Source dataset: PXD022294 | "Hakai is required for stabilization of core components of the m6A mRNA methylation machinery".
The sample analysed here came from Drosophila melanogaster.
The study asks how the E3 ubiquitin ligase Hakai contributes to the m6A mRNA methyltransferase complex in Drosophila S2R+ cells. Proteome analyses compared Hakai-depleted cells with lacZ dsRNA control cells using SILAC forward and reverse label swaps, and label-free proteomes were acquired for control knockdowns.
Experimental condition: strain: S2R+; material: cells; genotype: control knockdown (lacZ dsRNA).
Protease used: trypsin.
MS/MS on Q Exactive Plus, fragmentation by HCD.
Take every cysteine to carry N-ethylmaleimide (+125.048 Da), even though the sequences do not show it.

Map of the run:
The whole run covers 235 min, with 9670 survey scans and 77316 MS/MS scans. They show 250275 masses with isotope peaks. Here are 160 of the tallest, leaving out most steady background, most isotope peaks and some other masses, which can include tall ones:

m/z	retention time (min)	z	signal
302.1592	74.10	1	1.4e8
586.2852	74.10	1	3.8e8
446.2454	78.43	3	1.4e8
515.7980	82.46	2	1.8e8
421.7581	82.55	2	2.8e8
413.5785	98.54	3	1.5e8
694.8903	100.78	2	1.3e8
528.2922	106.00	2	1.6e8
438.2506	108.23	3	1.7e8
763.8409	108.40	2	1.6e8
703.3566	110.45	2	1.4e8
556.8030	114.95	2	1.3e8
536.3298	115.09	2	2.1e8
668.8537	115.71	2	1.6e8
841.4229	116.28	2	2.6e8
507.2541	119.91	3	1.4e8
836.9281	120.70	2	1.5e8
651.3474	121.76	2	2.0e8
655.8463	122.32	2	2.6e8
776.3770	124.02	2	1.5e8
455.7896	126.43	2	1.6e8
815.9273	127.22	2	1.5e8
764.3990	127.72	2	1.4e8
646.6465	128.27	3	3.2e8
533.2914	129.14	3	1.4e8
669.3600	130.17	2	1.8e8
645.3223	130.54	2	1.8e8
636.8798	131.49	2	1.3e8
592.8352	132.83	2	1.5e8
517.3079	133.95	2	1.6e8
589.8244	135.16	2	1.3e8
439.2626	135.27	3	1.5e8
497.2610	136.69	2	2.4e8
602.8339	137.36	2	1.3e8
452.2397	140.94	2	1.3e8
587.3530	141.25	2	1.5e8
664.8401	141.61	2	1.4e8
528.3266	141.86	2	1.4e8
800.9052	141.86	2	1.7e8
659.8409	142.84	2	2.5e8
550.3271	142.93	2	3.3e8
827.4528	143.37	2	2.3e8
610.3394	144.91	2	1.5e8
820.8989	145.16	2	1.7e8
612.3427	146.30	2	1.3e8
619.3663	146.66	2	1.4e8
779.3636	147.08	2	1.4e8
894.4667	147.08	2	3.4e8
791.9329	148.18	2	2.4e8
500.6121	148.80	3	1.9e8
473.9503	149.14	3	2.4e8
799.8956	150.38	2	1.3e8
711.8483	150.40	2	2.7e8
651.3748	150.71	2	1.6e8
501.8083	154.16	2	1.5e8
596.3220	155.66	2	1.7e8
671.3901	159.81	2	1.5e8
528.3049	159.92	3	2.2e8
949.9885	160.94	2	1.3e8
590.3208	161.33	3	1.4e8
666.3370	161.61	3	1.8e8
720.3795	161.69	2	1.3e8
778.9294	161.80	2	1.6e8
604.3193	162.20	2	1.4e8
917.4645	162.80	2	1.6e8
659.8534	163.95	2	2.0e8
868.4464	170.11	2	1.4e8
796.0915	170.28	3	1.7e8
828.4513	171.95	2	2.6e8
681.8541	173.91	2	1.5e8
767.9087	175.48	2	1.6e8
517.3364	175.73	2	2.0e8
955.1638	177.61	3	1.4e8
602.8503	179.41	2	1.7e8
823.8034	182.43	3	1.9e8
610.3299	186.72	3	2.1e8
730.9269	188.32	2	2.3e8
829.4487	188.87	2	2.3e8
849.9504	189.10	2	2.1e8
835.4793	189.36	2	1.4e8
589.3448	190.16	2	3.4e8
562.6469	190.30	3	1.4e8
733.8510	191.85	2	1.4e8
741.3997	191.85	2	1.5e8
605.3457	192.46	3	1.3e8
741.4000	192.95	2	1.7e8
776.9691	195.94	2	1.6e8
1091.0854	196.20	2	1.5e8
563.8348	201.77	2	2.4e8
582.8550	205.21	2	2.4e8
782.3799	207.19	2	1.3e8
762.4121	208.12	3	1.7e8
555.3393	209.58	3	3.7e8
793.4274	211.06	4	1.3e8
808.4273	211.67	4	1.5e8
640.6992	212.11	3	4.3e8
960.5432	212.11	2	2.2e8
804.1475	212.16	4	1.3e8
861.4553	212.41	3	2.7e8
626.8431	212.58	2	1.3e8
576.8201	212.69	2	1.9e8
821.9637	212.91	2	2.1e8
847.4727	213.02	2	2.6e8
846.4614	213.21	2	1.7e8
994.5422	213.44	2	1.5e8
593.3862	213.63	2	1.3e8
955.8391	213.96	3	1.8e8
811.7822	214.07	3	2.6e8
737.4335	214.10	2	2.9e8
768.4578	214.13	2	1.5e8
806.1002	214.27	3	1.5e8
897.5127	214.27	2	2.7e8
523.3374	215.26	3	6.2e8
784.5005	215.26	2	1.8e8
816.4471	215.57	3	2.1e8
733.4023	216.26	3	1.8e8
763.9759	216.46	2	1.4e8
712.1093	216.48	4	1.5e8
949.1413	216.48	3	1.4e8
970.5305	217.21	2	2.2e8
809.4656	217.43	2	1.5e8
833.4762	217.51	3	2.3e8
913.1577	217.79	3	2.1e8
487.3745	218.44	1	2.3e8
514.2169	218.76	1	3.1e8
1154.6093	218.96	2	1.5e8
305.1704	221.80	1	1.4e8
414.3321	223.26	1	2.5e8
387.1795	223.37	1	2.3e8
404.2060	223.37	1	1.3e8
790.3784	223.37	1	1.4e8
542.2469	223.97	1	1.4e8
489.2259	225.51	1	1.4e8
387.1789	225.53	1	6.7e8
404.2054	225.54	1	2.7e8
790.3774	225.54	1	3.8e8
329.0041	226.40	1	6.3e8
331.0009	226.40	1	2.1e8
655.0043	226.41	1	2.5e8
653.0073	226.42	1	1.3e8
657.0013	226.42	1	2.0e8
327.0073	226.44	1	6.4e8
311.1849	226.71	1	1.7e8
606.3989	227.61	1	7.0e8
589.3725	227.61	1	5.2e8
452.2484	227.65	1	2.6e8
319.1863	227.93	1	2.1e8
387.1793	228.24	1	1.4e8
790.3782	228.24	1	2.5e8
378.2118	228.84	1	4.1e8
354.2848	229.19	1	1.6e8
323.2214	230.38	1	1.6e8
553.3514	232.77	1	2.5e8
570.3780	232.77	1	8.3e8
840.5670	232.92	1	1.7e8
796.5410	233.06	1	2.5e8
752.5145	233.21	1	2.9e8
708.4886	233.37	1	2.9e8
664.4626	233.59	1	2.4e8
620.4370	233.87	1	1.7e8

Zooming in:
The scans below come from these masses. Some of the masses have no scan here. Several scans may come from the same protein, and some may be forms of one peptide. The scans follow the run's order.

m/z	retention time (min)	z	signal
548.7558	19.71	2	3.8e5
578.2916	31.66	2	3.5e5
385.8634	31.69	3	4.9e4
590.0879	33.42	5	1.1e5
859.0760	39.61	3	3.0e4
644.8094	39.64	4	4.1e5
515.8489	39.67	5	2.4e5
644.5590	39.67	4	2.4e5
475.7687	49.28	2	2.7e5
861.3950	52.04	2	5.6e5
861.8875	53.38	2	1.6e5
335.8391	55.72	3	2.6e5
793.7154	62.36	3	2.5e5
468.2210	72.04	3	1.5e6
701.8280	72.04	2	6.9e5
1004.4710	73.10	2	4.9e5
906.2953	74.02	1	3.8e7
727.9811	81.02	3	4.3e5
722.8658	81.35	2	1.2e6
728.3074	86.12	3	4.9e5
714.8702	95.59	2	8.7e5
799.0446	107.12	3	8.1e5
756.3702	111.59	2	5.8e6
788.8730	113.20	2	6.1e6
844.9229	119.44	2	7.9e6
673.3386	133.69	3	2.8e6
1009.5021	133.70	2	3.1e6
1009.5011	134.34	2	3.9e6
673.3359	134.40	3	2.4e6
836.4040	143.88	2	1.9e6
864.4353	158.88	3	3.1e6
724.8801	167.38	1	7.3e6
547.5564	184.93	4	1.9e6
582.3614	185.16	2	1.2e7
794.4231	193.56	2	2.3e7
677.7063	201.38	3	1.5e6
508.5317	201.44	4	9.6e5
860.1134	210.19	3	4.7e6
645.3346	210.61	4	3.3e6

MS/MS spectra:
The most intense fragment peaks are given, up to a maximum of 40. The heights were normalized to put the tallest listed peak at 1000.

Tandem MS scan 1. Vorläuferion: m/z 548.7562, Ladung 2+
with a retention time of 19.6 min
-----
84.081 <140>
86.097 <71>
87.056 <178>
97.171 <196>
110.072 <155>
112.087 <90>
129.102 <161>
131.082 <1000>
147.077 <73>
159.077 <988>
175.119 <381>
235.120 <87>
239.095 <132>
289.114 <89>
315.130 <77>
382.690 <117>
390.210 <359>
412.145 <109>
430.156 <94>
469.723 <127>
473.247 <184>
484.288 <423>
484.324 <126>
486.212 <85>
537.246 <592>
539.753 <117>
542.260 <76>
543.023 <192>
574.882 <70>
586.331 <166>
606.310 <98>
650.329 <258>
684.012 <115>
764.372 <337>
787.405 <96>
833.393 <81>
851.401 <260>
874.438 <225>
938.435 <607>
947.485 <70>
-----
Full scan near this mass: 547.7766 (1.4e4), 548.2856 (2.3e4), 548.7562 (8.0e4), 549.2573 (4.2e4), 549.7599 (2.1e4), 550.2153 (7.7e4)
Interpretation: SASSNIM[Oxidation]SQR
Confidence in the match: 0.99
Competing matches: n/a
Ions assigned: 175.119: y1 | 390.210: y3 | 537.246: y4 | 650.329: y5 | 764.372: y6 | 382.690: y6++ | 851.401: y7 | 938.435: y8 | 469.723: y8++ | 159.077: b2 | 473.247: y4-CH4SO | 586.331: y5-CH4SO | 787.405: y7-CH4SO | 833.393: y7-H2O | 874.438: y8-CH4SO | 315.130: b4-H2O | 430.156: b5-NH3 | 542.260: b6-H2O | 131.082: a2 | 539.753: precursor-H2O++ | 289.114: SSN internal | 86.097: L/I immonium | 87.056: N immonium | 112.087: R-NH3 immonium

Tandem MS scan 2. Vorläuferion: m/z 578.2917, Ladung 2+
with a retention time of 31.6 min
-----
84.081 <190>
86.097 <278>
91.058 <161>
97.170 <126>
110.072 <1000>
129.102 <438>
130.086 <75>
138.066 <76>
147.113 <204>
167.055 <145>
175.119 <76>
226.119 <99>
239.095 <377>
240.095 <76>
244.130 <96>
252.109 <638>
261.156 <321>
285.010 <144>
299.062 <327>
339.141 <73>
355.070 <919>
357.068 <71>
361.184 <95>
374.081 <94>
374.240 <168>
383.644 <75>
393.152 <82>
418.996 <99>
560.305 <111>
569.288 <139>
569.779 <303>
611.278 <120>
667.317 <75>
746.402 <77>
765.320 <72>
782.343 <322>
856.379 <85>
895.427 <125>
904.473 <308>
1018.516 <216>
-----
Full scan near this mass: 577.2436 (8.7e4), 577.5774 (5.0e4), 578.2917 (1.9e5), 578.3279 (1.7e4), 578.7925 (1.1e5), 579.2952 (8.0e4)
Interpretation: HNSASVADINK
Confidence in the match: 0.99
Competing matches: n/a
Ions assigned: 147.113: y1 | 261.156: y2 | 374.240: y3 | 560.305: y5 | 746.402: y7 | 904.473: y9 | 1018.516: y10 | 252.109: b2 | 339.141: b3 | 667.317: b7 | 782.343: b8 | 895.427: b9 | 129.102: y1-H2O | 130.086: y1-NH3 | 244.130: y2-NH3 | 393.152: b4-NH3 | 765.320: b8-NH3 | 569.288: precursor-H2O++ | 569.779: precursor-NH3++ | 84.081: K-NH3 immonium | 86.097: L/I immonium | 110.072: H immonium

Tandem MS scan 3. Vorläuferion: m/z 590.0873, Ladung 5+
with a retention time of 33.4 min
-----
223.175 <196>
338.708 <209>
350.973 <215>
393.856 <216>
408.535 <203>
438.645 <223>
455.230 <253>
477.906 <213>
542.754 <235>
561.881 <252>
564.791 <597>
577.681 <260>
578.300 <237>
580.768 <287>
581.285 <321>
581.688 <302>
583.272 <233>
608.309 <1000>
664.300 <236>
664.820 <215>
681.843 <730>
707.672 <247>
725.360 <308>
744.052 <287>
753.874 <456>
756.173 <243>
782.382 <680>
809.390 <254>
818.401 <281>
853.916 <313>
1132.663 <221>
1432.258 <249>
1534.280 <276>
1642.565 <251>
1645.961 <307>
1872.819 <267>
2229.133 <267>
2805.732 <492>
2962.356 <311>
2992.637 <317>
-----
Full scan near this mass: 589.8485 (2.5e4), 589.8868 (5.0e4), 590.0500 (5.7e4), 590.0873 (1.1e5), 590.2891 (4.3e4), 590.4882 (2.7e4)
Interpretation: QNKQQAQPSTEAAGGSFSGSVGNKHHHR isolated at M+1
Confidence in the match: 0.45
Competing matches: QN[Deamidated]KQQAQPSTEAAGGSFSGSVGNKHHHR (confidence 0.05)
Ions assigned, assuming the first: 564.791: y10++ | 608.309: y11++ | 681.843: y12++ | 725.360: y13++ | 753.874: y14++ | 782.382: y15++ | 809.390: b7-NH3

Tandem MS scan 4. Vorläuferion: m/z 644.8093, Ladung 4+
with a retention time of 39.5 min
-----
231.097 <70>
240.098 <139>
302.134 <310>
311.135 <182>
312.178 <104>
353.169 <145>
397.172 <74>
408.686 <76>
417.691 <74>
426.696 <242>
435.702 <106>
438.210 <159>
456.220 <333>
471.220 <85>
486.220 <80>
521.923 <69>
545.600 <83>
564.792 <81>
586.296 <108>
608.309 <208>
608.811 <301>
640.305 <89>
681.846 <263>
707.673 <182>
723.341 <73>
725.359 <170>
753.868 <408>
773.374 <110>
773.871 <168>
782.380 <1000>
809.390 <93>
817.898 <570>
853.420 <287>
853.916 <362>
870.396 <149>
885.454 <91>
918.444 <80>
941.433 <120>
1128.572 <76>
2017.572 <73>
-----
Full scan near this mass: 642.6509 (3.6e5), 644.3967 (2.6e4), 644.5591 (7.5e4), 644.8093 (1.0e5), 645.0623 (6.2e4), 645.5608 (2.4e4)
Interpretation: QQAQPSTEAAGGSFSGSVGNKHHHR isolated at M+1
Confidence in the match: 0.99
Competing matches: n/a
Ions assigned: 312.178: y2 | 586.296: y4 | 885.454: y7 | 1128.572: y10 | 564.792: y10++ | 608.309: y11++ | 681.846: y12++ | 725.359: y13++ | 753.868: y14++ | 782.380: y15++ | 521.923: y15+++ | 817.898: y16++ | 545.600: y16+++ | 853.420: y17++ | 456.220: b4 | 640.305: b6 | 870.396: b8 | 941.433: b9 | 773.374: y15-H2O++ | 773.871: y15-NH3++ | 809.390: y16-NH3++ | 240.098: b2-NH3 | 311.135: b3-NH3 | 438.210: b4-H2O | 723.341: b7-H2O | 231.097: TE internal | 302.134: TEA internal | 486.220: PSTEA internal | 608.811: y11++ isotope | 853.916: y17++ isotope

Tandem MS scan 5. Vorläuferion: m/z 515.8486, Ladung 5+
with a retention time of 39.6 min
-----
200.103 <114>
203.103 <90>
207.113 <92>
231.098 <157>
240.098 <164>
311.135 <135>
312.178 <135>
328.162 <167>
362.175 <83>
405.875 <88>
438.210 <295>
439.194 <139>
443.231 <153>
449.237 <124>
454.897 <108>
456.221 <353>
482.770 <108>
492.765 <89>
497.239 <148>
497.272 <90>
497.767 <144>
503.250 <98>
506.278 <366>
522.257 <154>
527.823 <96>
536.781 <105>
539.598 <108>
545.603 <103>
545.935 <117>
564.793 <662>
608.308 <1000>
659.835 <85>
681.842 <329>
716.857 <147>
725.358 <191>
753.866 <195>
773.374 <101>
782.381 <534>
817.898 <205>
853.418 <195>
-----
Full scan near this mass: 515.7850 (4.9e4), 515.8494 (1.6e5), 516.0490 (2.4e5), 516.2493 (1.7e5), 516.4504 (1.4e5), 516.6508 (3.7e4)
Interpretation: QQAQPSTEAAGGSFSGSVGNKHHHR
Confidence in the match: 0.99
Competing matches: n/a
Ions assigned: 312.178: y2 | 449.237: y3 | 443.231: y7++ | 492.765: y8++ | 564.793: y10++ | 608.308: y11++ | 405.875: y11+++ | 681.842: y12++ | 454.897: y12+++ | 725.358: y13++ | 753.866: y14++ | 782.381: y15++ | 817.898: y16++ | 545.603: y16+++ | 853.418: y17++ | 328.162: b3 | 456.221: b4 | 773.374: y15-H2O++ | 240.098: b2-NH3 | 311.135: b3-NH3 | 438.210: b4-H2O | 439.194: b4-NH3 | 200.103: QA internal | 203.103: TE-CO internal | 231.098: TE internal | 545.935: y16+++ isotope

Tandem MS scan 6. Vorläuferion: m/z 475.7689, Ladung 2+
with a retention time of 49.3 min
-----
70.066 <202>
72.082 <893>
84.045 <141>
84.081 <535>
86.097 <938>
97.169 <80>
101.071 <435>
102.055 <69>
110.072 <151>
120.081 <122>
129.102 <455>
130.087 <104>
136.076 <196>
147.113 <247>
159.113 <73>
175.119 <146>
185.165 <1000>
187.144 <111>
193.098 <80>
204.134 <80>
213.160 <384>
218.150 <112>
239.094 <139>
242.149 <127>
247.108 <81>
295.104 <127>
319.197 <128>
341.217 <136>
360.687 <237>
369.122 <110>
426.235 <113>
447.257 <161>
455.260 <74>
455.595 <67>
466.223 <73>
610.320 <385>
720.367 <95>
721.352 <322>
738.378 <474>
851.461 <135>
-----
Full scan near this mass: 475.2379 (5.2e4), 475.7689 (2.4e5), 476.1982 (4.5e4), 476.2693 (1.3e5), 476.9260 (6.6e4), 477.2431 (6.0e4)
Interpretation: VLQYGATAK
Confidence in the match: 0.99
Competing matches: n/a
Ions assigned: 147.113: y1 | 218.150: y2 | 319.197: y3 | 447.257: y5 | 610.320: y6 | 738.378: y7 | 851.461: y8 | 426.235: y8++ | 213.160: b2 | 341.217: b3 | 129.102: y1-H2O | 130.087: y1-NH3 | 720.367: y7-H2O | 721.352: y7-NH3 | 360.687: y7-H2O++ | 185.165: a2 | 242.149: LQ internal | 72.082: V immonium | 84.045: Q-NH3 immonium | 84.081: K-NH3 immonium | 86.097: L/I immonium | 101.071: Q immonium | 136.076: Y immonium

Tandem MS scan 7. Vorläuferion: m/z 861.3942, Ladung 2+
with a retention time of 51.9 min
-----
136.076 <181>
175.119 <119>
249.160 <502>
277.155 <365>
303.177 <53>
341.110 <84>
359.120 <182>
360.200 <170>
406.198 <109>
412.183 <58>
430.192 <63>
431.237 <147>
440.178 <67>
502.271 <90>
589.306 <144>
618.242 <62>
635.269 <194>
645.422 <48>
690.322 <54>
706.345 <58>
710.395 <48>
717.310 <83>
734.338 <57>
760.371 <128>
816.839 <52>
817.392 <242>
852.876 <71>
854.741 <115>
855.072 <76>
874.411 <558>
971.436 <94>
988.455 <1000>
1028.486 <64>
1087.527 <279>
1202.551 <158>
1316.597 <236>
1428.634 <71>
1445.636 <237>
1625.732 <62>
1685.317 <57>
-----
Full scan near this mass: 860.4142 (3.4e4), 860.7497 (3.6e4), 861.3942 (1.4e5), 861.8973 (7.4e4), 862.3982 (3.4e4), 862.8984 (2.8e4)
Interpretation: YIENDVNGGGNSAAGQR
Confidence in the match: 0.99
Competing matches: n/a
Ions assigned: 175.119: y1 | 303.177: y2 | 360.200: y3 | 431.237: y4 | 502.271: y5 | 589.306: y6 | 760.371: y8 | 817.392: y9 | 874.411: y10 | 988.455: y11 | 1087.527: y12 | 1202.551: y13 | 1316.597: y14 | 1445.636: y15 | 277.155: b2 | 406.198: b3 | 635.269: b5 | 734.338: b6 | 971.436: y11-NH3 | 618.242: b5-NH3 | 717.310: b6-NH3 | 249.160: a2 | 706.345: a6 | 852.876: precursor-NH3++ | 341.110: END-H2O internal | 359.120: END internal | 136.076: Y immonium

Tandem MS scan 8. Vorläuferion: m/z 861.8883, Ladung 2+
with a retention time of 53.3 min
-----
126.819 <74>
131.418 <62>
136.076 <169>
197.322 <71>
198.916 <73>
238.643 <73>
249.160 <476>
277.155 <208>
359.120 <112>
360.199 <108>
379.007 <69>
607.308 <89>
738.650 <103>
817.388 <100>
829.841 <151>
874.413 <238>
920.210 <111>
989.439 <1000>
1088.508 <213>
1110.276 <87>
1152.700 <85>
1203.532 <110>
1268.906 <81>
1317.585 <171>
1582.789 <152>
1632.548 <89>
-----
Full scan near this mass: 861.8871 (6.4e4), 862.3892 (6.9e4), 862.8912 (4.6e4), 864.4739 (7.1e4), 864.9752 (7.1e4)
Compared with scan 7, the neutral mass is about 0.99 Da heavier. The peaks in common include that scan's b2, y3, y9 and y10. Shifted by that mass: that scan's y11 to 989.439, y12 to 1088.508, y13 to 1203.532, y14 to 1317.585.
Interpretation: YIENDVN[Deamidated]GGGNSAAGQR
Confidence in the match: 0.99
Competing matches: n/a
Ions assigned: 360.199: y3 | 817.388: y9 | 874.413: y10 | 989.439: y11 | 1088.508: y12 | 1203.532: y13 | 1317.585: y14 | 277.155: b2 | 249.160: a2 | 359.120: END internal | 136.076: Y immonium

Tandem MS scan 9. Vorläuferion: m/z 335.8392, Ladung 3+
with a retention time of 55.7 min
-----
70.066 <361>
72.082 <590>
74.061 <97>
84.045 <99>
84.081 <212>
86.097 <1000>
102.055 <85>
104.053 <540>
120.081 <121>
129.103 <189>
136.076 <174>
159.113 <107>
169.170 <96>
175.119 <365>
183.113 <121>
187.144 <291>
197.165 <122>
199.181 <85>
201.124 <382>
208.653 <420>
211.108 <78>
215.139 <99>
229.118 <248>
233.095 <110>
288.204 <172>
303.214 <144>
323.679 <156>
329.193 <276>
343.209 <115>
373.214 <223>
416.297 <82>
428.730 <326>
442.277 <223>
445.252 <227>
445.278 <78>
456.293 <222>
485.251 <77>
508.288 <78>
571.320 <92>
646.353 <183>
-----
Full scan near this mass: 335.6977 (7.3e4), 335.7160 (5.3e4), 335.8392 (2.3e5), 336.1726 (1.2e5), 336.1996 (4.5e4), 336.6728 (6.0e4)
Interpretation: MEVDDLKR
Confidence in the match: 0.99
Competing matches: n/a
Ions assigned: 175.119: y1 | 303.214: y2 | 416.297: y3 | 208.653: y3++ | 646.353: y5 | 323.679: y5++ | 373.214: y6++ | 428.730: y7-H2O++ | 233.095: a2 | 201.124: EV-CO internal | 211.108: EV-H2O internal | 229.118: EV internal | 72.082: V immonium | 84.045: E-H2O immonium | 84.081: K-NH3 immonium | 86.097: L/I immonium | 102.055: E immonium | 104.053: M immonium

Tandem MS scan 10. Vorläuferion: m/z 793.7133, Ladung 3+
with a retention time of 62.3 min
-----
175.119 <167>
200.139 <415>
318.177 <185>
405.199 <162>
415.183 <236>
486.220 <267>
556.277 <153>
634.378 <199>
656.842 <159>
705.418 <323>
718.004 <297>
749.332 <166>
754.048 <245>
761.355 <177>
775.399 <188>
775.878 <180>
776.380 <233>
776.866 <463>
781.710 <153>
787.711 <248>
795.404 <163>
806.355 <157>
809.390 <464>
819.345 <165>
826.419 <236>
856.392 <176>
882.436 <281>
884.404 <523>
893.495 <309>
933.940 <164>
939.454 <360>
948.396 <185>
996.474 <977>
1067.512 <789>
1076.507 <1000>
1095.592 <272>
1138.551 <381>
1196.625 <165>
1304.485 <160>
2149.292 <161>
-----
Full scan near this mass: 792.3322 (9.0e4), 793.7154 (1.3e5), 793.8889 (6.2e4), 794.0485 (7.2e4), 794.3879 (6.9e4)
Interpretation: QNKQQAQPSTEAAGGSFSGSVGNK isolated at M+1
Confidence in the match: 0.90
Competing matches: n/a
Ions assigned: 318.177: y3 | 795.404: y8 | 882.436: y9 | 939.454: y10 | 996.474: y11 | 1067.512: y12 | 1138.551: y13 | 776.866: y17++ | 826.419: b7 | 556.277: b10++ | 809.390: b7-NH3 | 405.199: b7-NH3++ | 787.711: precursor-NH3+++ | 415.183: PSTE internal | 486.220: PSTEA internal

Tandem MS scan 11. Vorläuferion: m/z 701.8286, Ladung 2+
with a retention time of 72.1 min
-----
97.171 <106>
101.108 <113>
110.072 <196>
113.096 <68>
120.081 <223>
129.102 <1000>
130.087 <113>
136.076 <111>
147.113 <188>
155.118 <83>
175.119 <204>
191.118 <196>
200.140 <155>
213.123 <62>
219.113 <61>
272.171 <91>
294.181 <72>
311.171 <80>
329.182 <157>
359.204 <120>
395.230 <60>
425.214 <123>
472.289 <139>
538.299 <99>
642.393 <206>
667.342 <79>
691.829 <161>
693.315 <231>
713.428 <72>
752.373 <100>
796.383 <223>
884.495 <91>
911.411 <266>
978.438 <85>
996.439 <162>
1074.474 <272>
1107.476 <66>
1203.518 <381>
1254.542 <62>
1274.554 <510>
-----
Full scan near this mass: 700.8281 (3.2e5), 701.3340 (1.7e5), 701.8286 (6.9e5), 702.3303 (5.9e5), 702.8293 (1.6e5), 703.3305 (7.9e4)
Interpretation: KAEYDEEISYR
Confidence in the match: 0.99
Competing matches: n/a
Ions assigned: 175.119: y1 | 425.214: y3 | 538.299: y4 | 667.342: y5 | 796.383: y6 | 911.411: y7 | 1074.474: y8 | 1203.518: y9 | 1274.554: y10 | 200.140: b2 | 329.182: b3 | 978.438: b8 | 311.171: b3-H2O | 101.108: a1 | 693.315: precursor-NH3++ | 136.076: Y immonium
Probable co-eluting peptide: AYAHGGASDTSNSGNAGILSPR [z=3] - 272.171: y2 | 359.204: y3 | 472.289: y4 | 642.393: y6 | 713.428: y7 | 884.495: y9

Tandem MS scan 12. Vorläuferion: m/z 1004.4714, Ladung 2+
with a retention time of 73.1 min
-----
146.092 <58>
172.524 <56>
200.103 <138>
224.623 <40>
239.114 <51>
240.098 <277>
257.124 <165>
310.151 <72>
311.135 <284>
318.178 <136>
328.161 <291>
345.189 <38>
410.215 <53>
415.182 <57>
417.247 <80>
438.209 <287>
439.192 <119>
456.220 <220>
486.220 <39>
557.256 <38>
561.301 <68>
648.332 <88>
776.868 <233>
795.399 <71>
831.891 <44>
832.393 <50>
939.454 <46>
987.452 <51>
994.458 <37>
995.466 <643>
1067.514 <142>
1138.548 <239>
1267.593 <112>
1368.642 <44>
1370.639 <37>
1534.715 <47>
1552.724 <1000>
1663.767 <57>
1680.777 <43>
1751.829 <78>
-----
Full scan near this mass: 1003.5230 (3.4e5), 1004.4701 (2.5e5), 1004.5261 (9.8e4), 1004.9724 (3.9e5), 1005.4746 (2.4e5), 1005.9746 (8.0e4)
Interpretation: QQAQPSTEAAGGSFSGSVGNK
Confidence in the match: 0.99
Competing matches: n/a
Ions assigned: 318.178: y3 | 417.247: y4 | 561.301: y6 | 648.332: y7 | 795.399: y8 | 939.454: y10 | 1067.514: y12 | 1138.548: y13 | 1267.593: y14 | 1368.642: y15 | 1552.724: y17 | 776.868: y17++ | 1680.777: y18 | 1751.829: y19 | 257.124: b2 | 328.161: b3 | 456.220: b4 | 1534.715: y17-H2O | 1663.767: y18-NH3 | 831.891: y18-H2O++ | 239.114: b2-H2O | 240.098: b2-NH3 | 310.151: b3-H2O | 311.135: b3-NH3 | 438.209: b4-H2O | 439.192: b4-NH3 | 994.458: b10-H2O | 995.466: precursor-H2O++ | 200.103: QA internal | 415.182: PSTE internal | 486.220: PSTEA internal | 557.256: PSTEAA internal | 832.393: y18-H2O++ isotope

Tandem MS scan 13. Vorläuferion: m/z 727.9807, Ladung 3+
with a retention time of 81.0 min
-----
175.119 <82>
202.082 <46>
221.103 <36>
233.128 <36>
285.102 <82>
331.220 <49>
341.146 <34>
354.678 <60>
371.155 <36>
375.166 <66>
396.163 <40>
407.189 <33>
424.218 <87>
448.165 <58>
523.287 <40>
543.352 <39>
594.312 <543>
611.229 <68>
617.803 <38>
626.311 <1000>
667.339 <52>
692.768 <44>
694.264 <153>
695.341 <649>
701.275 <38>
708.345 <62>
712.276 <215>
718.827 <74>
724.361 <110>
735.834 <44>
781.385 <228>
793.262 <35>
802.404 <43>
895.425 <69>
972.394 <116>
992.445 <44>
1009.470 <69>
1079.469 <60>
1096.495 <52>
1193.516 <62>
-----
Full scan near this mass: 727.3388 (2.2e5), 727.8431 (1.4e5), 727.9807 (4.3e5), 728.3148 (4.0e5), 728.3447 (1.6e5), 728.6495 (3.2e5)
Interpretation: M[Oxidation]HYYTPYNSNNGGGSVNYK
Confidence in the match: 0.99
Competing matches: n/a
Ions assigned: 424.218: y3 | 523.287: y4 | 667.339: y6 | 724.361: y7 | 781.385: y8 | 895.425: y9 | 1009.470: y10 | 1096.495: y11 | 735.834: y14++ | 285.102: b2 | 448.165: b3 | 611.229: b4 | 712.276: b5 | 972.394: b7 | 701.275: b11++ | 407.189: y3-NH3 | 992.445: y10-NH3 | 1079.469: y11-NH3 | 1193.516: y12-NH3 | 221.103: b2-CH4SO | 694.264: b5-H2O | 396.163: b6-H2O++ | 692.768: b11-NH3++ | 202.082: GGS internal | 375.166: PYN internal

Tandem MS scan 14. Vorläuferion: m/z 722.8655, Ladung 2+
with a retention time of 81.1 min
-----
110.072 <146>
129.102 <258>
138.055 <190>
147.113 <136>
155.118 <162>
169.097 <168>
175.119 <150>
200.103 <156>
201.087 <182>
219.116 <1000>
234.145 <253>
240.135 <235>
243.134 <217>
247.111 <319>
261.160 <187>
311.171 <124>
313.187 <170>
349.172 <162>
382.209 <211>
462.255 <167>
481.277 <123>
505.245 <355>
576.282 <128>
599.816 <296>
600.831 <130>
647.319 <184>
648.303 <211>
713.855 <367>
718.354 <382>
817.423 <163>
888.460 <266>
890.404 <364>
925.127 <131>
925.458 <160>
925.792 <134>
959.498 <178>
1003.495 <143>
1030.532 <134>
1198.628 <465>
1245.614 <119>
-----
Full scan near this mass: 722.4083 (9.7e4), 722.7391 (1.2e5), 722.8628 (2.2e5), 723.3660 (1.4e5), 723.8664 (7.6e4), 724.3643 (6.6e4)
Interpretation: M[Oxidation]VPAAAAVAAAPM[Oxidation]GGK
Confidence in the match: 0.99
Competing matches: n/a
Ions assigned: 147.113: y1 | 505.245: y5 | 576.282: y6 | 647.319: y7 | 718.354: y8 | 817.423: y9 | 888.460: y10 | 959.498: y11 | 1030.532: y12 | 1198.628: y14 | 599.816: y14++ | 247.111: b2 | 129.102: y1-H2O | 219.116: a2 | 169.097: PA internal | 240.135: PAA internal | 311.171: PAAA internal | 313.187: AAAV internal | 382.209: PAAAA internal | 481.277: PAAAAV internal

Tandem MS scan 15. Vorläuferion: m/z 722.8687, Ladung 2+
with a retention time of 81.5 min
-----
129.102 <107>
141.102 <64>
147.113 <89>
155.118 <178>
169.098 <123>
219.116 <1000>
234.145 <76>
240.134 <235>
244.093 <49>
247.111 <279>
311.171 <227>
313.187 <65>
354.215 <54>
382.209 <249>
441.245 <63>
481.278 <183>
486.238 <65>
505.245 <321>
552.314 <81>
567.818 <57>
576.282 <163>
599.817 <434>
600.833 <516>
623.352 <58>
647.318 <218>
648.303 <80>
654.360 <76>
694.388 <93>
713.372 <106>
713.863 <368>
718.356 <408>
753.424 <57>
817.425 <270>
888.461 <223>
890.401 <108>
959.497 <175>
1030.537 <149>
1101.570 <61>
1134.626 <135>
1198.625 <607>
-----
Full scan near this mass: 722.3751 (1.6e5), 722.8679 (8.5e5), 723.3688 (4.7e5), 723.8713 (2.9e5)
The same precursor as scan 14 and at about the same time. Recurring here: scan 14's y7, y8, y9, y10, y11, y12, y14 and y14++.
Interpretation: M[Oxidation]VPAAAAVAAAPM[Oxidation]GGK
Confidence in the match: 0.99
Competing matches: n/a
Ions assigned: 147.113: y1 | 505.245: y5 | 576.282: y6 | 647.318: y7 | 718.356: y8 | 817.425: y9 | 888.461: y10 | 959.497: y11 | 1030.537: y12 | 1101.570: y13 | 1198.625: y14 | 599.817: y14++ | 247.111: b2 | 486.238: b5 | 129.102: y1-H2O | 441.245: y5-CH4SO | 654.360: y8-CH4SO | 753.424: y9-CH4SO | 1134.626: y14-CH4SO | 567.818: y14-CH4SO++ | 219.116: a2 | 713.863: precursor-H2O++ | 141.102: PA-CO internal | 169.098: PA internal | 240.134: PAA internal | 311.171: PAAA internal | 313.187: AAAV internal | 382.209: PAAAA internal | 481.278: PAAAAV internal

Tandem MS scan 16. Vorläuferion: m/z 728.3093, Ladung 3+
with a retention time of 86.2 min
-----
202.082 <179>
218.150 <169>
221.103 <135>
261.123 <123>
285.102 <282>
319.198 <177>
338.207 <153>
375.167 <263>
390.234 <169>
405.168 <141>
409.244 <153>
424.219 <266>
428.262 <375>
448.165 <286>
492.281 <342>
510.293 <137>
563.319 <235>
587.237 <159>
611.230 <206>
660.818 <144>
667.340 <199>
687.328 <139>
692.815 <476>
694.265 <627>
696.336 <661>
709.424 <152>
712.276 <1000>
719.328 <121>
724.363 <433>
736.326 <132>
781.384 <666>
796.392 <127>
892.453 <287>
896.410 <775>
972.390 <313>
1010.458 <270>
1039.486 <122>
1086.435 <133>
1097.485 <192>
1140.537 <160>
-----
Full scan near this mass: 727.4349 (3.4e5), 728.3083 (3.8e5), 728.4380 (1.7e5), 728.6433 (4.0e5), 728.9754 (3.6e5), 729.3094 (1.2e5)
Relative to scan 13, this peptide measures about 0.99 Da heavier. Shared peaks include scan 13's b3, b4, b5, b7, y3, y6, y7 and y8. Moved by the same mass, divided by the ion's charge: that scan's y9 to 896.410, y10 to 1010.458, y11 to 1097.485, y14++ to 736.326.
Interpretation: M[Oxidation]HYYTPYNSNN[Deamidated]GGGSVNYK
Confidence in the match: 0.95
Competing matches: n/a
Ions assigned: 424.219: y3 | 667.340: y6 | 724.363: y7 | 781.384: y8 | 896.410: y9 | 1010.458: y10 | 1097.485: y11 | 736.326: y14++ | 285.102: b2 | 448.165: b3 | 611.230: b4 | 712.276: b5 | 405.168: b6++ | 972.390: b7 | 1086.435: b8 | 587.237: b9++ | 221.103: b2-CH4SO | 694.265: b5-H2O | 202.082: NS internal | 261.123: PY internal | 375.167: PYN internal

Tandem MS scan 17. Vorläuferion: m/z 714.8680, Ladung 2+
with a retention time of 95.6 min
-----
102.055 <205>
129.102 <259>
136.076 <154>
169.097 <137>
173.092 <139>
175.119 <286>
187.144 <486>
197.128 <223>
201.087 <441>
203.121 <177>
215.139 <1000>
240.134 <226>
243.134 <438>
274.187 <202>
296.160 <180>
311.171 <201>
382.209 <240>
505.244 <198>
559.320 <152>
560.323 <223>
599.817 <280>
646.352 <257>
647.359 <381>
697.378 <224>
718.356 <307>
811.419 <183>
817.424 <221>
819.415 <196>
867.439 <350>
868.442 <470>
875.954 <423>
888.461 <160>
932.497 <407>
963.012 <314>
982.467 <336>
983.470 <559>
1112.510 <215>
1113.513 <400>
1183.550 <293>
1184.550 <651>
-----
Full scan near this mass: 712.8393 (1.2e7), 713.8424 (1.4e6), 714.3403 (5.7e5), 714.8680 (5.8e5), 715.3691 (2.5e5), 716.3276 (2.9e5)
Against scan 14, this peptide measures about 15.99 Da lighter. The peaks in common include scan 14's y5, y8, y9, y10 and y14++.
Interpretation: MVPAAAAVAAAPM[Oxidation]GGK
Confidence in the match: 0.90
Competing matches: n/a
Ions assigned: 505.244: y5 | 718.356: y8 | 817.424: y9 | 888.461: y10 | 599.817: y14++ | 129.102: y1-H2O | 203.121: a2

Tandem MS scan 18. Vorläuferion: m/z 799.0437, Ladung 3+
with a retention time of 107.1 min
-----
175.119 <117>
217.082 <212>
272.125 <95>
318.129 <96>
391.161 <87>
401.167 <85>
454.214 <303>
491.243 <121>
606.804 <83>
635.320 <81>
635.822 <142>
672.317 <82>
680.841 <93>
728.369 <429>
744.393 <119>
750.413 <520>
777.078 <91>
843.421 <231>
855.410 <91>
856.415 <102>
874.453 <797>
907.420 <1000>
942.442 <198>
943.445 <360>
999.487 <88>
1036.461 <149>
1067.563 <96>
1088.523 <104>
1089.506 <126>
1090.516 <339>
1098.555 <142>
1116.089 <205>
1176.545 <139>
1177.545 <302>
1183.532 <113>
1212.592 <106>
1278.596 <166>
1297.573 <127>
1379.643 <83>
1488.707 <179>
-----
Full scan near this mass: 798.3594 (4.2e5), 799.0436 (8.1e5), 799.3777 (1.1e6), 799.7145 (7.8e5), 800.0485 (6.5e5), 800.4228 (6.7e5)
Interpretation: QREGGSLPSSVNFEPASSAM[Oxidation]EAK
Confidence in the match: 0.90
Competing matches: n/a
Ions assigned: 907.420: y9 | 454.214: y9++ | 1036.461: y10 | 1183.532: y11 | 1297.573: y12 | 728.369: b7 | 999.487: b10 | 1098.555: b11 | 1212.592: b12 | 606.804: b12++ | 1488.707: b14 | 843.421: y9-CH4SO | 491.243: b10-H2O++ | 942.442: b19-H2O++ | 272.125: PSS internal | 391.161: NFE internal
Probable co-eluting peptide: TDTTSFSSDYELTK [z=2] - 217.082: b2 | 318.129: b3 | 855.410: y7 | 1089.506: y9 | 1176.545: y10

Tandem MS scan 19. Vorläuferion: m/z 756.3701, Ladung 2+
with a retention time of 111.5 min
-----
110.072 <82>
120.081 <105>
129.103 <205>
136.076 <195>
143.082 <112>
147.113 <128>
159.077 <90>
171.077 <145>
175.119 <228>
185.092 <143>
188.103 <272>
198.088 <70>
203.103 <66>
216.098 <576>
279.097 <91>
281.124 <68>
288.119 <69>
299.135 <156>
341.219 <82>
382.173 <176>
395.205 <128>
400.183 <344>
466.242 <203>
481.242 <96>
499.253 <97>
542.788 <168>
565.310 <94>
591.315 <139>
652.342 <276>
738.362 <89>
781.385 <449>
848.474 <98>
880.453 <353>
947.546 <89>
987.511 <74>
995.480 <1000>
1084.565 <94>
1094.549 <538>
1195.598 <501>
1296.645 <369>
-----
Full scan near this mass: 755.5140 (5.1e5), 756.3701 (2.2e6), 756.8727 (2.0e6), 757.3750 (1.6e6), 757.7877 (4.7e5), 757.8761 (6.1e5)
Interpretation: NTTTVDVESVAGYR
Confidence in the match: 0.99
Competing matches: n/a
Ions assigned: 175.119: y1 | 395.205: y3 | 466.242: y4 | 565.310: y5 | 652.342: y6 | 781.385: y7 | 880.453: y8 | 995.480: y9 | 1094.549: y10 | 1195.598: y11 | 1296.645: y12 | 216.098: b2 | 198.088: b2-H2O | 299.135: b3-H2O | 400.183: b4-H2O | 499.253: b5-H2O | 188.103: a2 | 185.092: TT-H2O internal | 203.103: TT internal | 136.076: Y immonium
Probable co-eluting peptide: SAEDAQSKPVAPPPVSFSEPPK [z=3] - 147.113: y1 | 159.077: b2 | 288.119: b3 | 341.219: y3 | 987.511: y9 | 1084.565: y10

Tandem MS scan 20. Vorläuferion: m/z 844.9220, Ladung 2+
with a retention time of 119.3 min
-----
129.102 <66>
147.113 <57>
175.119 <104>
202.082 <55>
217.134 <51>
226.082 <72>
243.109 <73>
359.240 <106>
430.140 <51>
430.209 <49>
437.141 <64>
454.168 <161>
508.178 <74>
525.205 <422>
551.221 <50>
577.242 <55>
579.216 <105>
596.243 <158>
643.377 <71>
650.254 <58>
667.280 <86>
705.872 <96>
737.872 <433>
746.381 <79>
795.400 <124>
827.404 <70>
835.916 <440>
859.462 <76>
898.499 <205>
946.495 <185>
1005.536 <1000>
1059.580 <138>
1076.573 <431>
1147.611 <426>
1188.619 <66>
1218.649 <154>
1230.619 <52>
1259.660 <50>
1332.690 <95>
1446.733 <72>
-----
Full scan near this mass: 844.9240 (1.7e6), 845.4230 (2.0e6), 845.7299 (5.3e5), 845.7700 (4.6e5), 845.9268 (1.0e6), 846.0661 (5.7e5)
Interpretation: QNNNAAAPISYADIAR
Confidence in the match: 0.99
Competing matches: n/a
Ions assigned: 175.119: y1 | 359.240: y3 | 795.400: y7 | 1005.536: y9 | 1076.573: y10 | 1147.611: y11 | 1218.649: y12 | 1332.690: y13 | 1446.733: y14 | 243.109: b2 | 226.082: b2-NH3 | 454.168: b4-NH3 | 525.205: b5-NH3 | 596.243: b6-NH3 | 667.280: b7-NH3 | 835.916: precursor-H2O++
Probable co-eluting peptide: SNCAELSLQQSEVR [z=2] - 202.082: b2 | 430.140: b3 | 746.381: y6 | 859.462: y7 | 946.495: y8 | 1059.580: y9 | 1188.619: y10 | 1259.660: y11

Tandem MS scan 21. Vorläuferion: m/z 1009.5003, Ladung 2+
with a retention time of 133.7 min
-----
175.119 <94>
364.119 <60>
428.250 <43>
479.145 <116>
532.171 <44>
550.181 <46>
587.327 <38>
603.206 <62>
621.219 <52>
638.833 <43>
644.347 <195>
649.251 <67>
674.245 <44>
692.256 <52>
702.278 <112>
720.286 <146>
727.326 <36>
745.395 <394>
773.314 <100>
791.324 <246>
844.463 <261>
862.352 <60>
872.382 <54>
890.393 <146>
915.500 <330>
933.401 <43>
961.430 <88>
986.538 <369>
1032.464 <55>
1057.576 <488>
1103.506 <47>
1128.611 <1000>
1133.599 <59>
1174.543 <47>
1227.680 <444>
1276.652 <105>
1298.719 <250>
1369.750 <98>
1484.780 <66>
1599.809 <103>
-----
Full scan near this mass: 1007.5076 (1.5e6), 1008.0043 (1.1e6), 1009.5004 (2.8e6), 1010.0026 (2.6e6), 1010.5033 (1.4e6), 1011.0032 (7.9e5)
Interpretation: AVTM[Oxidation]DDAAVAAAAVTGGNLQR
Confidence in the match: 0.99
Competing matches: n/a
Ions assigned: 175.119: y1 | 587.327: y5 | 644.347: y6 | 745.395: y7 | 844.463: y8 | 915.500: y9 | 986.538: y10 | 1057.576: y11 | 1128.611: y12 | 1227.680: y13 | 1298.719: y14 | 1369.750: y15 | 1484.780: y16 | 1599.809: y17 | 649.251: b6 | 720.286: b7 | 791.324: b8 | 890.393: b9 | 961.430: b10 | 1032.464: b11 | 1103.506: b12 | 1174.543: b13 | 702.278: b7-H2O | 727.326: b8-CH4SO | 773.314: b8-H2O | 872.382: b9-H2O | 364.119: TM[Oxidation]D internal | 479.145: TM[Oxidation]DD internal

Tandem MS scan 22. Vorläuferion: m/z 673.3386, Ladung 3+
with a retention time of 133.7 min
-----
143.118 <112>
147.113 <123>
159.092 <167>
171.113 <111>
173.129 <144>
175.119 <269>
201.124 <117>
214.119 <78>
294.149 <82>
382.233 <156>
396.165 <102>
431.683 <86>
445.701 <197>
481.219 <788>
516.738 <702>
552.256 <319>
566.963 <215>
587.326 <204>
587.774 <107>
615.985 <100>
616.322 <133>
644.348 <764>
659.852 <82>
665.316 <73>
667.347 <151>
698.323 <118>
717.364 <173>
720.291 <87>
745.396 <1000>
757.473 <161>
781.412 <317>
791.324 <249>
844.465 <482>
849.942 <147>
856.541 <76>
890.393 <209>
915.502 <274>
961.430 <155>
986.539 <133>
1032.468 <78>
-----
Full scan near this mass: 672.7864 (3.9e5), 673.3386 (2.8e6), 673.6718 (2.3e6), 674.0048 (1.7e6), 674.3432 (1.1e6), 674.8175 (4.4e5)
The same neutral mass as scan 21, in a different charge state and at about the same time. Recurring here: that scan's b11, y1, y5, y6, y7, y8, y9 and y10.
Interpretation: AVTM[Oxidation]DDAAVAAAAVTGGNLQR
Confidence in the match: 0.99
Competing matches: n/a
Ions assigned: 175.119: y1 | 587.326: y5 | 644.348: y6 | 745.396: y7 | 844.465: y8 | 915.502: y9 | 986.539: y10 | 171.113: b2 | 720.291: b7 | 791.324: b8 | 890.393: b9 | 961.430: b10 | 1032.468: b11 | 143.118: a2 | 173.129: VT-CO internal | 201.124: VT internal | 214.119: AAA internal

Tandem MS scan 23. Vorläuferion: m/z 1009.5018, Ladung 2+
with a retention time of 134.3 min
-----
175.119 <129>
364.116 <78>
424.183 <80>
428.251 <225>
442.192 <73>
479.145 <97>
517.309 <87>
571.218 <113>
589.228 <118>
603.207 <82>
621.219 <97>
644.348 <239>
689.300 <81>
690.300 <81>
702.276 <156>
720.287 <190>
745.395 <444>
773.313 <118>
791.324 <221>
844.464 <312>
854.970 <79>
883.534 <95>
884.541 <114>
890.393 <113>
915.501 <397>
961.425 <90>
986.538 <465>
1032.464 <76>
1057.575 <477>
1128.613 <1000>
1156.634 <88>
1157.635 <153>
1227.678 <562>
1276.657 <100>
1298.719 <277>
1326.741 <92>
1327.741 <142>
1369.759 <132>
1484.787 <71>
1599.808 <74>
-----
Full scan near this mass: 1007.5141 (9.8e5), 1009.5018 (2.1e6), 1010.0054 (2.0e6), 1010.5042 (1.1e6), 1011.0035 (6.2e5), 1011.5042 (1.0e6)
Same precursor as scan 21. Recurring here: scan 21's y10, y11, y12, y13, y14, y15, y16 and y17.
Interpretation: AVTM[Oxidation]DDAAVAAAAVTGGNLQR
Confidence in the match: 0.99
Competing matches: n/a
Ions assigned: 175.119: y1 | 644.348: y6 | 745.395: y7 | 844.464: y8 | 915.501: y9 | 986.538: y10 | 1057.575: y11 | 1128.613: y12 | 1227.678: y13 | 1298.719: y14 | 1369.759: y15 | 1484.787: y16 | 1599.808: y17 | 720.287: b7 | 791.324: b8 | 890.393: b9 | 961.425: b10 | 1032.464: b11 | 702.276: b7-H2O | 773.313: b8-H2O | 364.116: TM[Oxidation]D internal | 479.145: TM[Oxidation]DD internal

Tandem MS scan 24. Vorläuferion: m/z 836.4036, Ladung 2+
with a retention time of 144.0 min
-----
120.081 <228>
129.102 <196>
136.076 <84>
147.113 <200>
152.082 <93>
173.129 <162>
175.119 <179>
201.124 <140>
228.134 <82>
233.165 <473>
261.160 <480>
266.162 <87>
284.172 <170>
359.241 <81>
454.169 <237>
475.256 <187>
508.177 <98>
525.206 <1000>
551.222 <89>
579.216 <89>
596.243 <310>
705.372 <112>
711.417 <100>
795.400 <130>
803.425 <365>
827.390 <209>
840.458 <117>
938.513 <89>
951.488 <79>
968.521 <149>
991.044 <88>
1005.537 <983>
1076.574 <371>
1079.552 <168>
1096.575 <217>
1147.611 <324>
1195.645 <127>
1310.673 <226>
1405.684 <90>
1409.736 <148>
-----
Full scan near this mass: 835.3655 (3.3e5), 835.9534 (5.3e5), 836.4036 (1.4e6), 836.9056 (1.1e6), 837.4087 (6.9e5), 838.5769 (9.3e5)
Against scan 20, this peptide measures about 17.04 Da lighter. Shared peaks include that scan's y1, y3, y7, y9, y10 and y11.
Interpretation: [Gln->pyro-Glu]-QNNNAAAPISYADIAR
Confidence in the match: 0.90
Competing matches: n/a
Ions assigned: 175.119: y1 | 359.241: y3 | 795.400: y7 | 1005.537: y9 | 1076.574: y10 | 1147.611: y11 | 454.169: b4 | 525.206: b5 | 596.243: b6 | 508.177: b5-NH3 | 579.216: b6-NH3 | 173.129: IS-CO internal | 201.124: IS internal | 136.076: Y immonium
Probable co-eluting peptide: FIVDVQQESNLLHK [z=2] - 147.113: y1 | 261.160: b2 | 284.172: y2 | 475.256: b4 | 711.417: y6 | 840.458: y7 | 968.521: y8 | 1096.575: y9 | 1195.645: y10 | 1310.673: y11 | 1409.736: y12

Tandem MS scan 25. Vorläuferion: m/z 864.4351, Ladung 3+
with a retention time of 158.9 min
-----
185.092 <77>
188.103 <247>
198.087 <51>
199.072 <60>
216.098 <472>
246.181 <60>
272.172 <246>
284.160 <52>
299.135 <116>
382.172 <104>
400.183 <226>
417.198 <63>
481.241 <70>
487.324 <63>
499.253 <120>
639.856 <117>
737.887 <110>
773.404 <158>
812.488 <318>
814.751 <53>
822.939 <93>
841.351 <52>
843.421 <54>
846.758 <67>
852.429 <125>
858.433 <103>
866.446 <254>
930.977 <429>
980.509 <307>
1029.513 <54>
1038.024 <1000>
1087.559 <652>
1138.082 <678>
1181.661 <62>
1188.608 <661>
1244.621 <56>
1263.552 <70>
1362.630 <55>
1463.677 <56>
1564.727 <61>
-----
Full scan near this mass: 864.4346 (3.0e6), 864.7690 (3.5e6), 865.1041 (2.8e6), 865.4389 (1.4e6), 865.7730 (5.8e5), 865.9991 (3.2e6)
Interpretation: NTTTVDVESVAGYRGNDPVEQLVK
Confidence in the match: 0.99
Competing matches: n/a
Ions assigned: 246.181: y2 | 487.324: y4 | 812.488: y7 | 737.887: y13++ | 773.404: y14++ | 822.939: y15++ | 930.977: y17++ | 980.509: y18++ | 1038.024: y19++ | 1087.559: y20++ | 1138.082: y21++ | 1188.608: y22++ | 216.098: b2 | 1029.513: y19-NH3++ | 198.087: b2-H2O | 199.072: b2-NH3 | 299.135: b3-H2O | 400.183: b4-H2O | 499.253: b5-H2O | 188.103: a2 | 858.433: precursor-H2O+++ | 417.198: TTVD internal

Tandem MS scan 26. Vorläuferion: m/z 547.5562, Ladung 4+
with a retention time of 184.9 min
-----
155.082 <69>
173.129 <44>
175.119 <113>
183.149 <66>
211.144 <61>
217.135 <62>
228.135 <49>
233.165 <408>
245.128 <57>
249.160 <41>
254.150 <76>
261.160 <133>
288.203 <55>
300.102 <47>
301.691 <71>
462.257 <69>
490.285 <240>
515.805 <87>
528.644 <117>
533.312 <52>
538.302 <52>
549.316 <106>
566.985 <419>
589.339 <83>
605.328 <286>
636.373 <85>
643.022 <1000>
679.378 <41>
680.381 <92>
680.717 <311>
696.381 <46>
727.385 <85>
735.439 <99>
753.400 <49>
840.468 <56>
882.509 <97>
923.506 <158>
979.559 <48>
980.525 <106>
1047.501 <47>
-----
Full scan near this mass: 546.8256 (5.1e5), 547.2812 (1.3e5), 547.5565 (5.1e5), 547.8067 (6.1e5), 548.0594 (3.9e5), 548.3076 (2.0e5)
Interpretation: FLIDDRLHFSVLELSARR
Confidence in the match: 0.99
Competing matches: n/a
Ions assigned: 175.119: y1 | 301.691: y5++ | 515.805: y9++ | 589.339: y10++ | 528.644: y13+++ | 605.328: y15+++ | 643.022: y16+++ | 680.717: y17+++ | 261.160: b2 | 566.985: b14+++ | 233.165: a2

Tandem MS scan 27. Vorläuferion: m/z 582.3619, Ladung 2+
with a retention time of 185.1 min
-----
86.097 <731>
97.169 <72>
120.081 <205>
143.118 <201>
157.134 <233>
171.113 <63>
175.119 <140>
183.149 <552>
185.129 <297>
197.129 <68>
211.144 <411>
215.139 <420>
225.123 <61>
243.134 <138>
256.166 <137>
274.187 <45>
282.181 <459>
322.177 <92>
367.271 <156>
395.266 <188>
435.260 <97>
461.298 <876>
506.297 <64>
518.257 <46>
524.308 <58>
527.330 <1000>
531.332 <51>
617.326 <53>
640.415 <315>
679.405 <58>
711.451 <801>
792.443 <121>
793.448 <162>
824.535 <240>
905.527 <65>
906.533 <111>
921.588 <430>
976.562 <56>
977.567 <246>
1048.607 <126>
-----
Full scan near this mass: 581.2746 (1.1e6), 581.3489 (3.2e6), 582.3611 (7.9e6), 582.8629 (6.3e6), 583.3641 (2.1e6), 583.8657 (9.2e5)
Interpretation: ELPLALPALAR
Confidence in the match: 0.99
Competing matches: n/a
Ions assigned: 175.119: y1 | 527.330: y5 | 640.415: y6 | 711.451: y7 | 824.535: y8 | 921.588: y9 | 461.298: y9++ | 243.134: b2 | 524.308: b5 | 225.123: b2-H2O | 322.177: b3-H2O | 435.260: b4-H2O | 506.297: b5-H2O | 215.139: a2 | 157.134: LA-CO internal | 183.149: LP-CO internal | 185.129: LA internal | 211.144: LP internal | 256.166: ALA internal | 282.181: PLA internal | 395.266: LPLA internal | 86.097: L/I immonium

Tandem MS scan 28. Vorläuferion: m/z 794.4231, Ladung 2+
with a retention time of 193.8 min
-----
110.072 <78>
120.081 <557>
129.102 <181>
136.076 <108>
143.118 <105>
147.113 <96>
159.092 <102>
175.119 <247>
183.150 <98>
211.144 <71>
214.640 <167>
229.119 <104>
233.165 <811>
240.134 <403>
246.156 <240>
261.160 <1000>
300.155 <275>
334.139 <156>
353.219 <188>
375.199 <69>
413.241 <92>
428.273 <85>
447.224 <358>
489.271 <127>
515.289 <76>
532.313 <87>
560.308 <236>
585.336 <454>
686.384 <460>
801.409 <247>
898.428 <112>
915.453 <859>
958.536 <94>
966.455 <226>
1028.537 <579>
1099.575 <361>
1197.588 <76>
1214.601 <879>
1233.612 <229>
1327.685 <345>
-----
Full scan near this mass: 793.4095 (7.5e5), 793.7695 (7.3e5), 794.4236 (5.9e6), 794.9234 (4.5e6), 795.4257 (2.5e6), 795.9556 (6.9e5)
Interpretation: FLIDALNDTPLEAR
Confidence in the match: 0.99
Competing matches: n/a
Ions assigned: 175.119: y1 | 246.156: y2 | 375.199: y3 | 585.336: y5 | 686.384: y6 | 801.409: y7 | 915.453: y8 | 1028.537: y9 | 1099.575: y10 | 1214.601: y11 | 1327.685: y12 | 261.160: b2 | 489.271: b4 | 560.308: b5 | 898.428: y8-NH3 | 233.165: a2 | 532.313: a5 | 183.150: PL-CO internal | 211.144: PL internal | 229.119: ID internal | 300.155: IDA internal | 413.241: LIDA internal | 120.081: F immonium

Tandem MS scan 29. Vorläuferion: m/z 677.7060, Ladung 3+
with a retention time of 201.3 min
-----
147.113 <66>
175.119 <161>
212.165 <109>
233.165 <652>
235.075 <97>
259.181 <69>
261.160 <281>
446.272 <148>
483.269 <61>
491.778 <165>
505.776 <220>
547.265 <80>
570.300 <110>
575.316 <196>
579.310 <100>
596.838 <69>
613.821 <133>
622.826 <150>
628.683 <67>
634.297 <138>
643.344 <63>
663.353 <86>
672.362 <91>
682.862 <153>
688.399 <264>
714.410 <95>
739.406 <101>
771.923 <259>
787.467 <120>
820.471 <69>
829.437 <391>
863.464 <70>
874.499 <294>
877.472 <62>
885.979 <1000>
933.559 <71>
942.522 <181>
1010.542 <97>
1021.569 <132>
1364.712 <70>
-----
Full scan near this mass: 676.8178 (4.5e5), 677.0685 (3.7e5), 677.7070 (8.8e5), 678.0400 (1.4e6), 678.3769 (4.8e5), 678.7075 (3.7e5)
Against scan 26, this peptide measures about 156.10 Da lighter. Shared peaks include scan 26's b2 and y1. Shifted by that mass, divided by the ion's charge: that scan's y17+++ to 628.683 (y16+++ here).
Interpretation: FLIDDRLHFSVLELSAR
Confidence in the match: 0.99
Competing matches: n/a
Ions assigned: 175.119: y1 | 446.272: y4 | 575.316: y5 | 688.399: y6 | 787.467: y7 | 874.499: y8 | 1021.569: y9 | 714.410: y12++ | 771.923: y13++ | 829.437: y14++ | 885.979: y15++ | 942.522: y16++ | 628.683: y16+++ | 261.160: b2 | 1010.542: b8 | 505.776: b8++ | 579.310: b9++ | 622.826: b10++ | 672.362: b11++ | 877.472: y15-NH3++ | 570.300: b9-H2O++ | 613.821: b10-H2O++ | 663.353: b11-H2O++ | 233.165: a2

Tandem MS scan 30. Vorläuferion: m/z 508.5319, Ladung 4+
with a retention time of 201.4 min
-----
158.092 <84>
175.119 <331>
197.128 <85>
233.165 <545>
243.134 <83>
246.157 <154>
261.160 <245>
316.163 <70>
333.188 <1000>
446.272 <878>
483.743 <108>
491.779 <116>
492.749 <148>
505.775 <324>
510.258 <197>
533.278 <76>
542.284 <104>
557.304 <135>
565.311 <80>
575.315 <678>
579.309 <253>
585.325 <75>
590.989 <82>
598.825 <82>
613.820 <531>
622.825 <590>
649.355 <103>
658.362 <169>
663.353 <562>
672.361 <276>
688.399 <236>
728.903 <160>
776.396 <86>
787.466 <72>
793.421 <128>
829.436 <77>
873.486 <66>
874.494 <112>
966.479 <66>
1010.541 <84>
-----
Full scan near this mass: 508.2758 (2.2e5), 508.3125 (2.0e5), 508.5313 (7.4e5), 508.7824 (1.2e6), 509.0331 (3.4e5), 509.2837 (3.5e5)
Same neutral mass as scan 29, in a different charge state and at about the same time. Recurring here: that scan's b11++, y1, y4, y5, y6, y7, y8 and y14++.
Interpretation: FLIDDRLHFSVLELSAR
Confidence in the match: 0.99
Competing matches: n/a
Ions assigned: 175.119: y1 | 246.157: y2 | 333.188: y3 | 446.272: y4 | 575.315: y5 | 688.399: y6 | 787.466: y7 | 874.494: y8 | 829.436: y14++ | 590.989: y15+++ | 261.160: b2 | 873.486: b7 | 1010.541: b8 | 505.775: b8++ | 579.309: b9++ | 622.825: b10++ | 672.361: b11++ | 728.903: b12++ | 793.421: b13++ | 158.092: y1-NH3 | 316.163: y3-NH3 | 557.304: y5-H2O | 613.820: b10-H2O++ | 663.353: b11-H2O++ | 233.165: a2 | 243.134: LE internal

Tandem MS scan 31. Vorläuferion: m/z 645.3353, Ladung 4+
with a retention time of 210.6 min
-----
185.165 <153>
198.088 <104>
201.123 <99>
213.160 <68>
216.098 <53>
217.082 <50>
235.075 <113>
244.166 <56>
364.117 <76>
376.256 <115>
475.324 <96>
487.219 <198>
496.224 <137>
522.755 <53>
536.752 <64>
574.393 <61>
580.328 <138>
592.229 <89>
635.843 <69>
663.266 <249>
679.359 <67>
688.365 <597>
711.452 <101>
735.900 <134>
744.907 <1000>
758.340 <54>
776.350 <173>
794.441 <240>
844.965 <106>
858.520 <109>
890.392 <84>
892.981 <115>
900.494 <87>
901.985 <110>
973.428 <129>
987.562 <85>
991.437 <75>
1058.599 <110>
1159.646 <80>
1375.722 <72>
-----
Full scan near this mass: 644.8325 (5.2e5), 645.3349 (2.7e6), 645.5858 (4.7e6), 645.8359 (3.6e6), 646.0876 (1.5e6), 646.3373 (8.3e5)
Interpretation: M[Oxidation]SELDALNTVLSETAEFHVVTKK
Confidence in the match: 0.99
Competing matches: n/a
Ions assigned: 376.256: y3 | 475.324: y4 | 574.393: y5 | 711.452: y6 | 858.520: y7 | 987.562: y8 | 1058.599: y9 | 1159.646: y10 | 580.328: y10++ | 1375.722: y12 | 688.365: y12++ | 744.907: y13++ | 794.441: y14++ | 844.965: y15++ | 901.985: y16++ | 235.075: b2 | 364.117: b3 | 592.229: b5 | 663.266: b6 | 776.350: b7 | 890.392: b8 | 991.437: b9 | 635.843: y11-H2O++ | 679.359: y12-H2O++ | 735.900: y13-H2O++ | 892.981: y16-H2O++ | 758.340: b7-H2O | 973.428: b9-H2O | 185.165: VL-CO internal | 198.088: NT-H2O internal | 201.123: TV internal | 213.160: VL internal | 216.098: NT internal | 217.082: SE internal

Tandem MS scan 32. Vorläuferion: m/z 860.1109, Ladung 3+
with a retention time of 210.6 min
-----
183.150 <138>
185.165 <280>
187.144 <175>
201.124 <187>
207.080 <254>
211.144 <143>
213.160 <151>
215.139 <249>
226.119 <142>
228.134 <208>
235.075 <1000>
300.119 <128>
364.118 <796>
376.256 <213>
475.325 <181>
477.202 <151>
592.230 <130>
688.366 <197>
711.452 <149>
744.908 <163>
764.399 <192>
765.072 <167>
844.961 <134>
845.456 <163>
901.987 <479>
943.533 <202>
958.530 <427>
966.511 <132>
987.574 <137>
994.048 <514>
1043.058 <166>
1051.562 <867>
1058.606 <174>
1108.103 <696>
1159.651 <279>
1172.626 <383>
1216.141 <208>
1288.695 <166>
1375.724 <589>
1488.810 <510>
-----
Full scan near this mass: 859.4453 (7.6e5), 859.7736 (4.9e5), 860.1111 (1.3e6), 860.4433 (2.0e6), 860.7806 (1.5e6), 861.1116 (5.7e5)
Same neutral mass as scan 31, in a different charge state and at about the same time. Recurring here: scan 31's y6, y9, y10, y12, y12++, y13++, y15++ and y16++.
Interpretation: M[Oxidation]SELDALNTVLSETAEFHVVTKK
Confidence in the match: 0.99
Competing matches: n/a
Ions assigned: 376.256: y3 | 475.325: y4 | 711.452: y6 | 1058.606: y9 | 1159.651: y10 | 1288.695: y11 | 1375.724: y12 | 688.366: y12++ | 1488.810: y13 | 744.908: y13++ | 844.961: y15++ | 901.987: y16++ | 958.530: y17++ | 994.048: y18++ | 1051.562: y19++ | 1108.103: y20++ | 1172.626: y21++ | 1216.141: y22++ | 235.075: b2 | 364.118: b3 | 477.202: b4 | 592.230: b5 | 1043.058: y19-NH3++ | 300.119: b3-CH4SO | 207.080: a2 | 185.165: VL-CO internal | 201.124: TV internal | 213.160: VL internal | 228.134: LN internal | 845.456: y15++ isotope

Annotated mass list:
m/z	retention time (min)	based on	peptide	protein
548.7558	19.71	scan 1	SASSNIM[Oxidation]SQR	tyf
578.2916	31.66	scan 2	HNSASVADINK	tyf
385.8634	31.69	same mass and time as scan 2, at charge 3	HNSASVADINK	tyf
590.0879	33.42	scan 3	QNKQQAQPSTEAAGGSFSGSVGNKHHHR isolated at M+1 (only a guess)	tyf, if the peptide is right
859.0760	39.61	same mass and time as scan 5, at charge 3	QQAQPSTEAAGGSFSGSVGNKHHHR	tyf
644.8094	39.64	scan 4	QQAQPSTEAAGGSFSGSVGNKHHHR isolated at M+1	tyf
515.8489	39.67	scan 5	QQAQPSTEAAGGSFSGSVGNKHHHR	tyf
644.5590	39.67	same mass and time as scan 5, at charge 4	QQAQPSTEAAGGSFSGSVGNKHHHR	tyf
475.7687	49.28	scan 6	VLQYGATAK	tyf
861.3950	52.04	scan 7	YIENDVNGGGNSAAGQR	tyf
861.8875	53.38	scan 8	YIENDVN[Deamidated]GGGNSAAGQR	tyf
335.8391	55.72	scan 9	MEVDDLKR	tyf
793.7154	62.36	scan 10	QNKQQAQPSTEAAGGSFSGSVGNK isolated at M+1	tyf
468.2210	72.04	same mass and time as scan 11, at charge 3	KAEYDEEISYR	tyf
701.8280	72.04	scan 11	KAEYDEEISYR	tyf
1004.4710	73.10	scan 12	QQAQPSTEAAGGSFSGSVGNK	tyf
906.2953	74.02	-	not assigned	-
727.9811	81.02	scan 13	M[Oxidation]HYYTPYNSNNGGGSVNYK	tyf
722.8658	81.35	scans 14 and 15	M[Oxidation]VPAAAAVAAAPM[Oxidation]GGK	tyf
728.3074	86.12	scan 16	M[Oxidation]HYYTPYNSNN[Deamidated]GGGSVNYK	tyf
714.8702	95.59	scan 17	MVPAAAAVAAAPM[Oxidation]GGK	tyf
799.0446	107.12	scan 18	QREGGSLPSSVNFEPASSAM[Oxidation]EAK	tyf
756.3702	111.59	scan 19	NTTTVDVESVAGYR	tyf
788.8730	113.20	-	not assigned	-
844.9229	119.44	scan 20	QNNNAAAPISYADIAR	tyf
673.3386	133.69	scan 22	AVTM[Oxidation]DDAAVAAAAVTGGNLQR	tyf
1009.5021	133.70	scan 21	AVTM[Oxidation]DDAAVAAAAVTGGNLQR	tyf
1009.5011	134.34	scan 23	AVTM[Oxidation]DDAAVAAAAVTGGNLQR	tyf
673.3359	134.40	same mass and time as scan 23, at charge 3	AVTM[Oxidation]DDAAVAAAAVTGGNLQR	tyf
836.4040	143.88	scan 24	[Gln->pyro-Glu]-QNNNAAAPISYADIAR	tyf
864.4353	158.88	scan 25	NTTTVDVESVAGYRGNDPVEQLVK	tyf
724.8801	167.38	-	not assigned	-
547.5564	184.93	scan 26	FLIDDRLHFSVLELSARR	tyf
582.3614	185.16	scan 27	ELPLALPALAR	tyf
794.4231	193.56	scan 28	FLIDALNDTPLEAR	tyf
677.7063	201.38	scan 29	FLIDDRLHFSVLELSAR	tyf
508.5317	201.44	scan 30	FLIDDRLHFSVLELSAR	tyf
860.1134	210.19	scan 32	M[Oxidation]SELDALNTVLSETAEFHVVTKK	tyf
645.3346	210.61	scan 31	M[Oxidation]SELDALNTVLSETAEFHVVTKK	tyf

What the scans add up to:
- Scans 1, 2, 4, 5, 6, 7, 8, 9, 10, 11, 12, 13, 14, 15, 16, 17, 18, 19, 20, 21, 22, 23, 24, 25, 26, 27, 28, 29, 30, 31 and 32: 21 peptides of Twenty-four, isoform B (tyf, Q9W4M7). These scans cover residues 175-183, 248-258, 388-438, 499-512, 520-537, 629-644, 778-818, 843-850, 885-895, 957-990, 998-1018, 1025-1053 and 1154-1169 of its 1911 residues. Scan 3 may belong here too.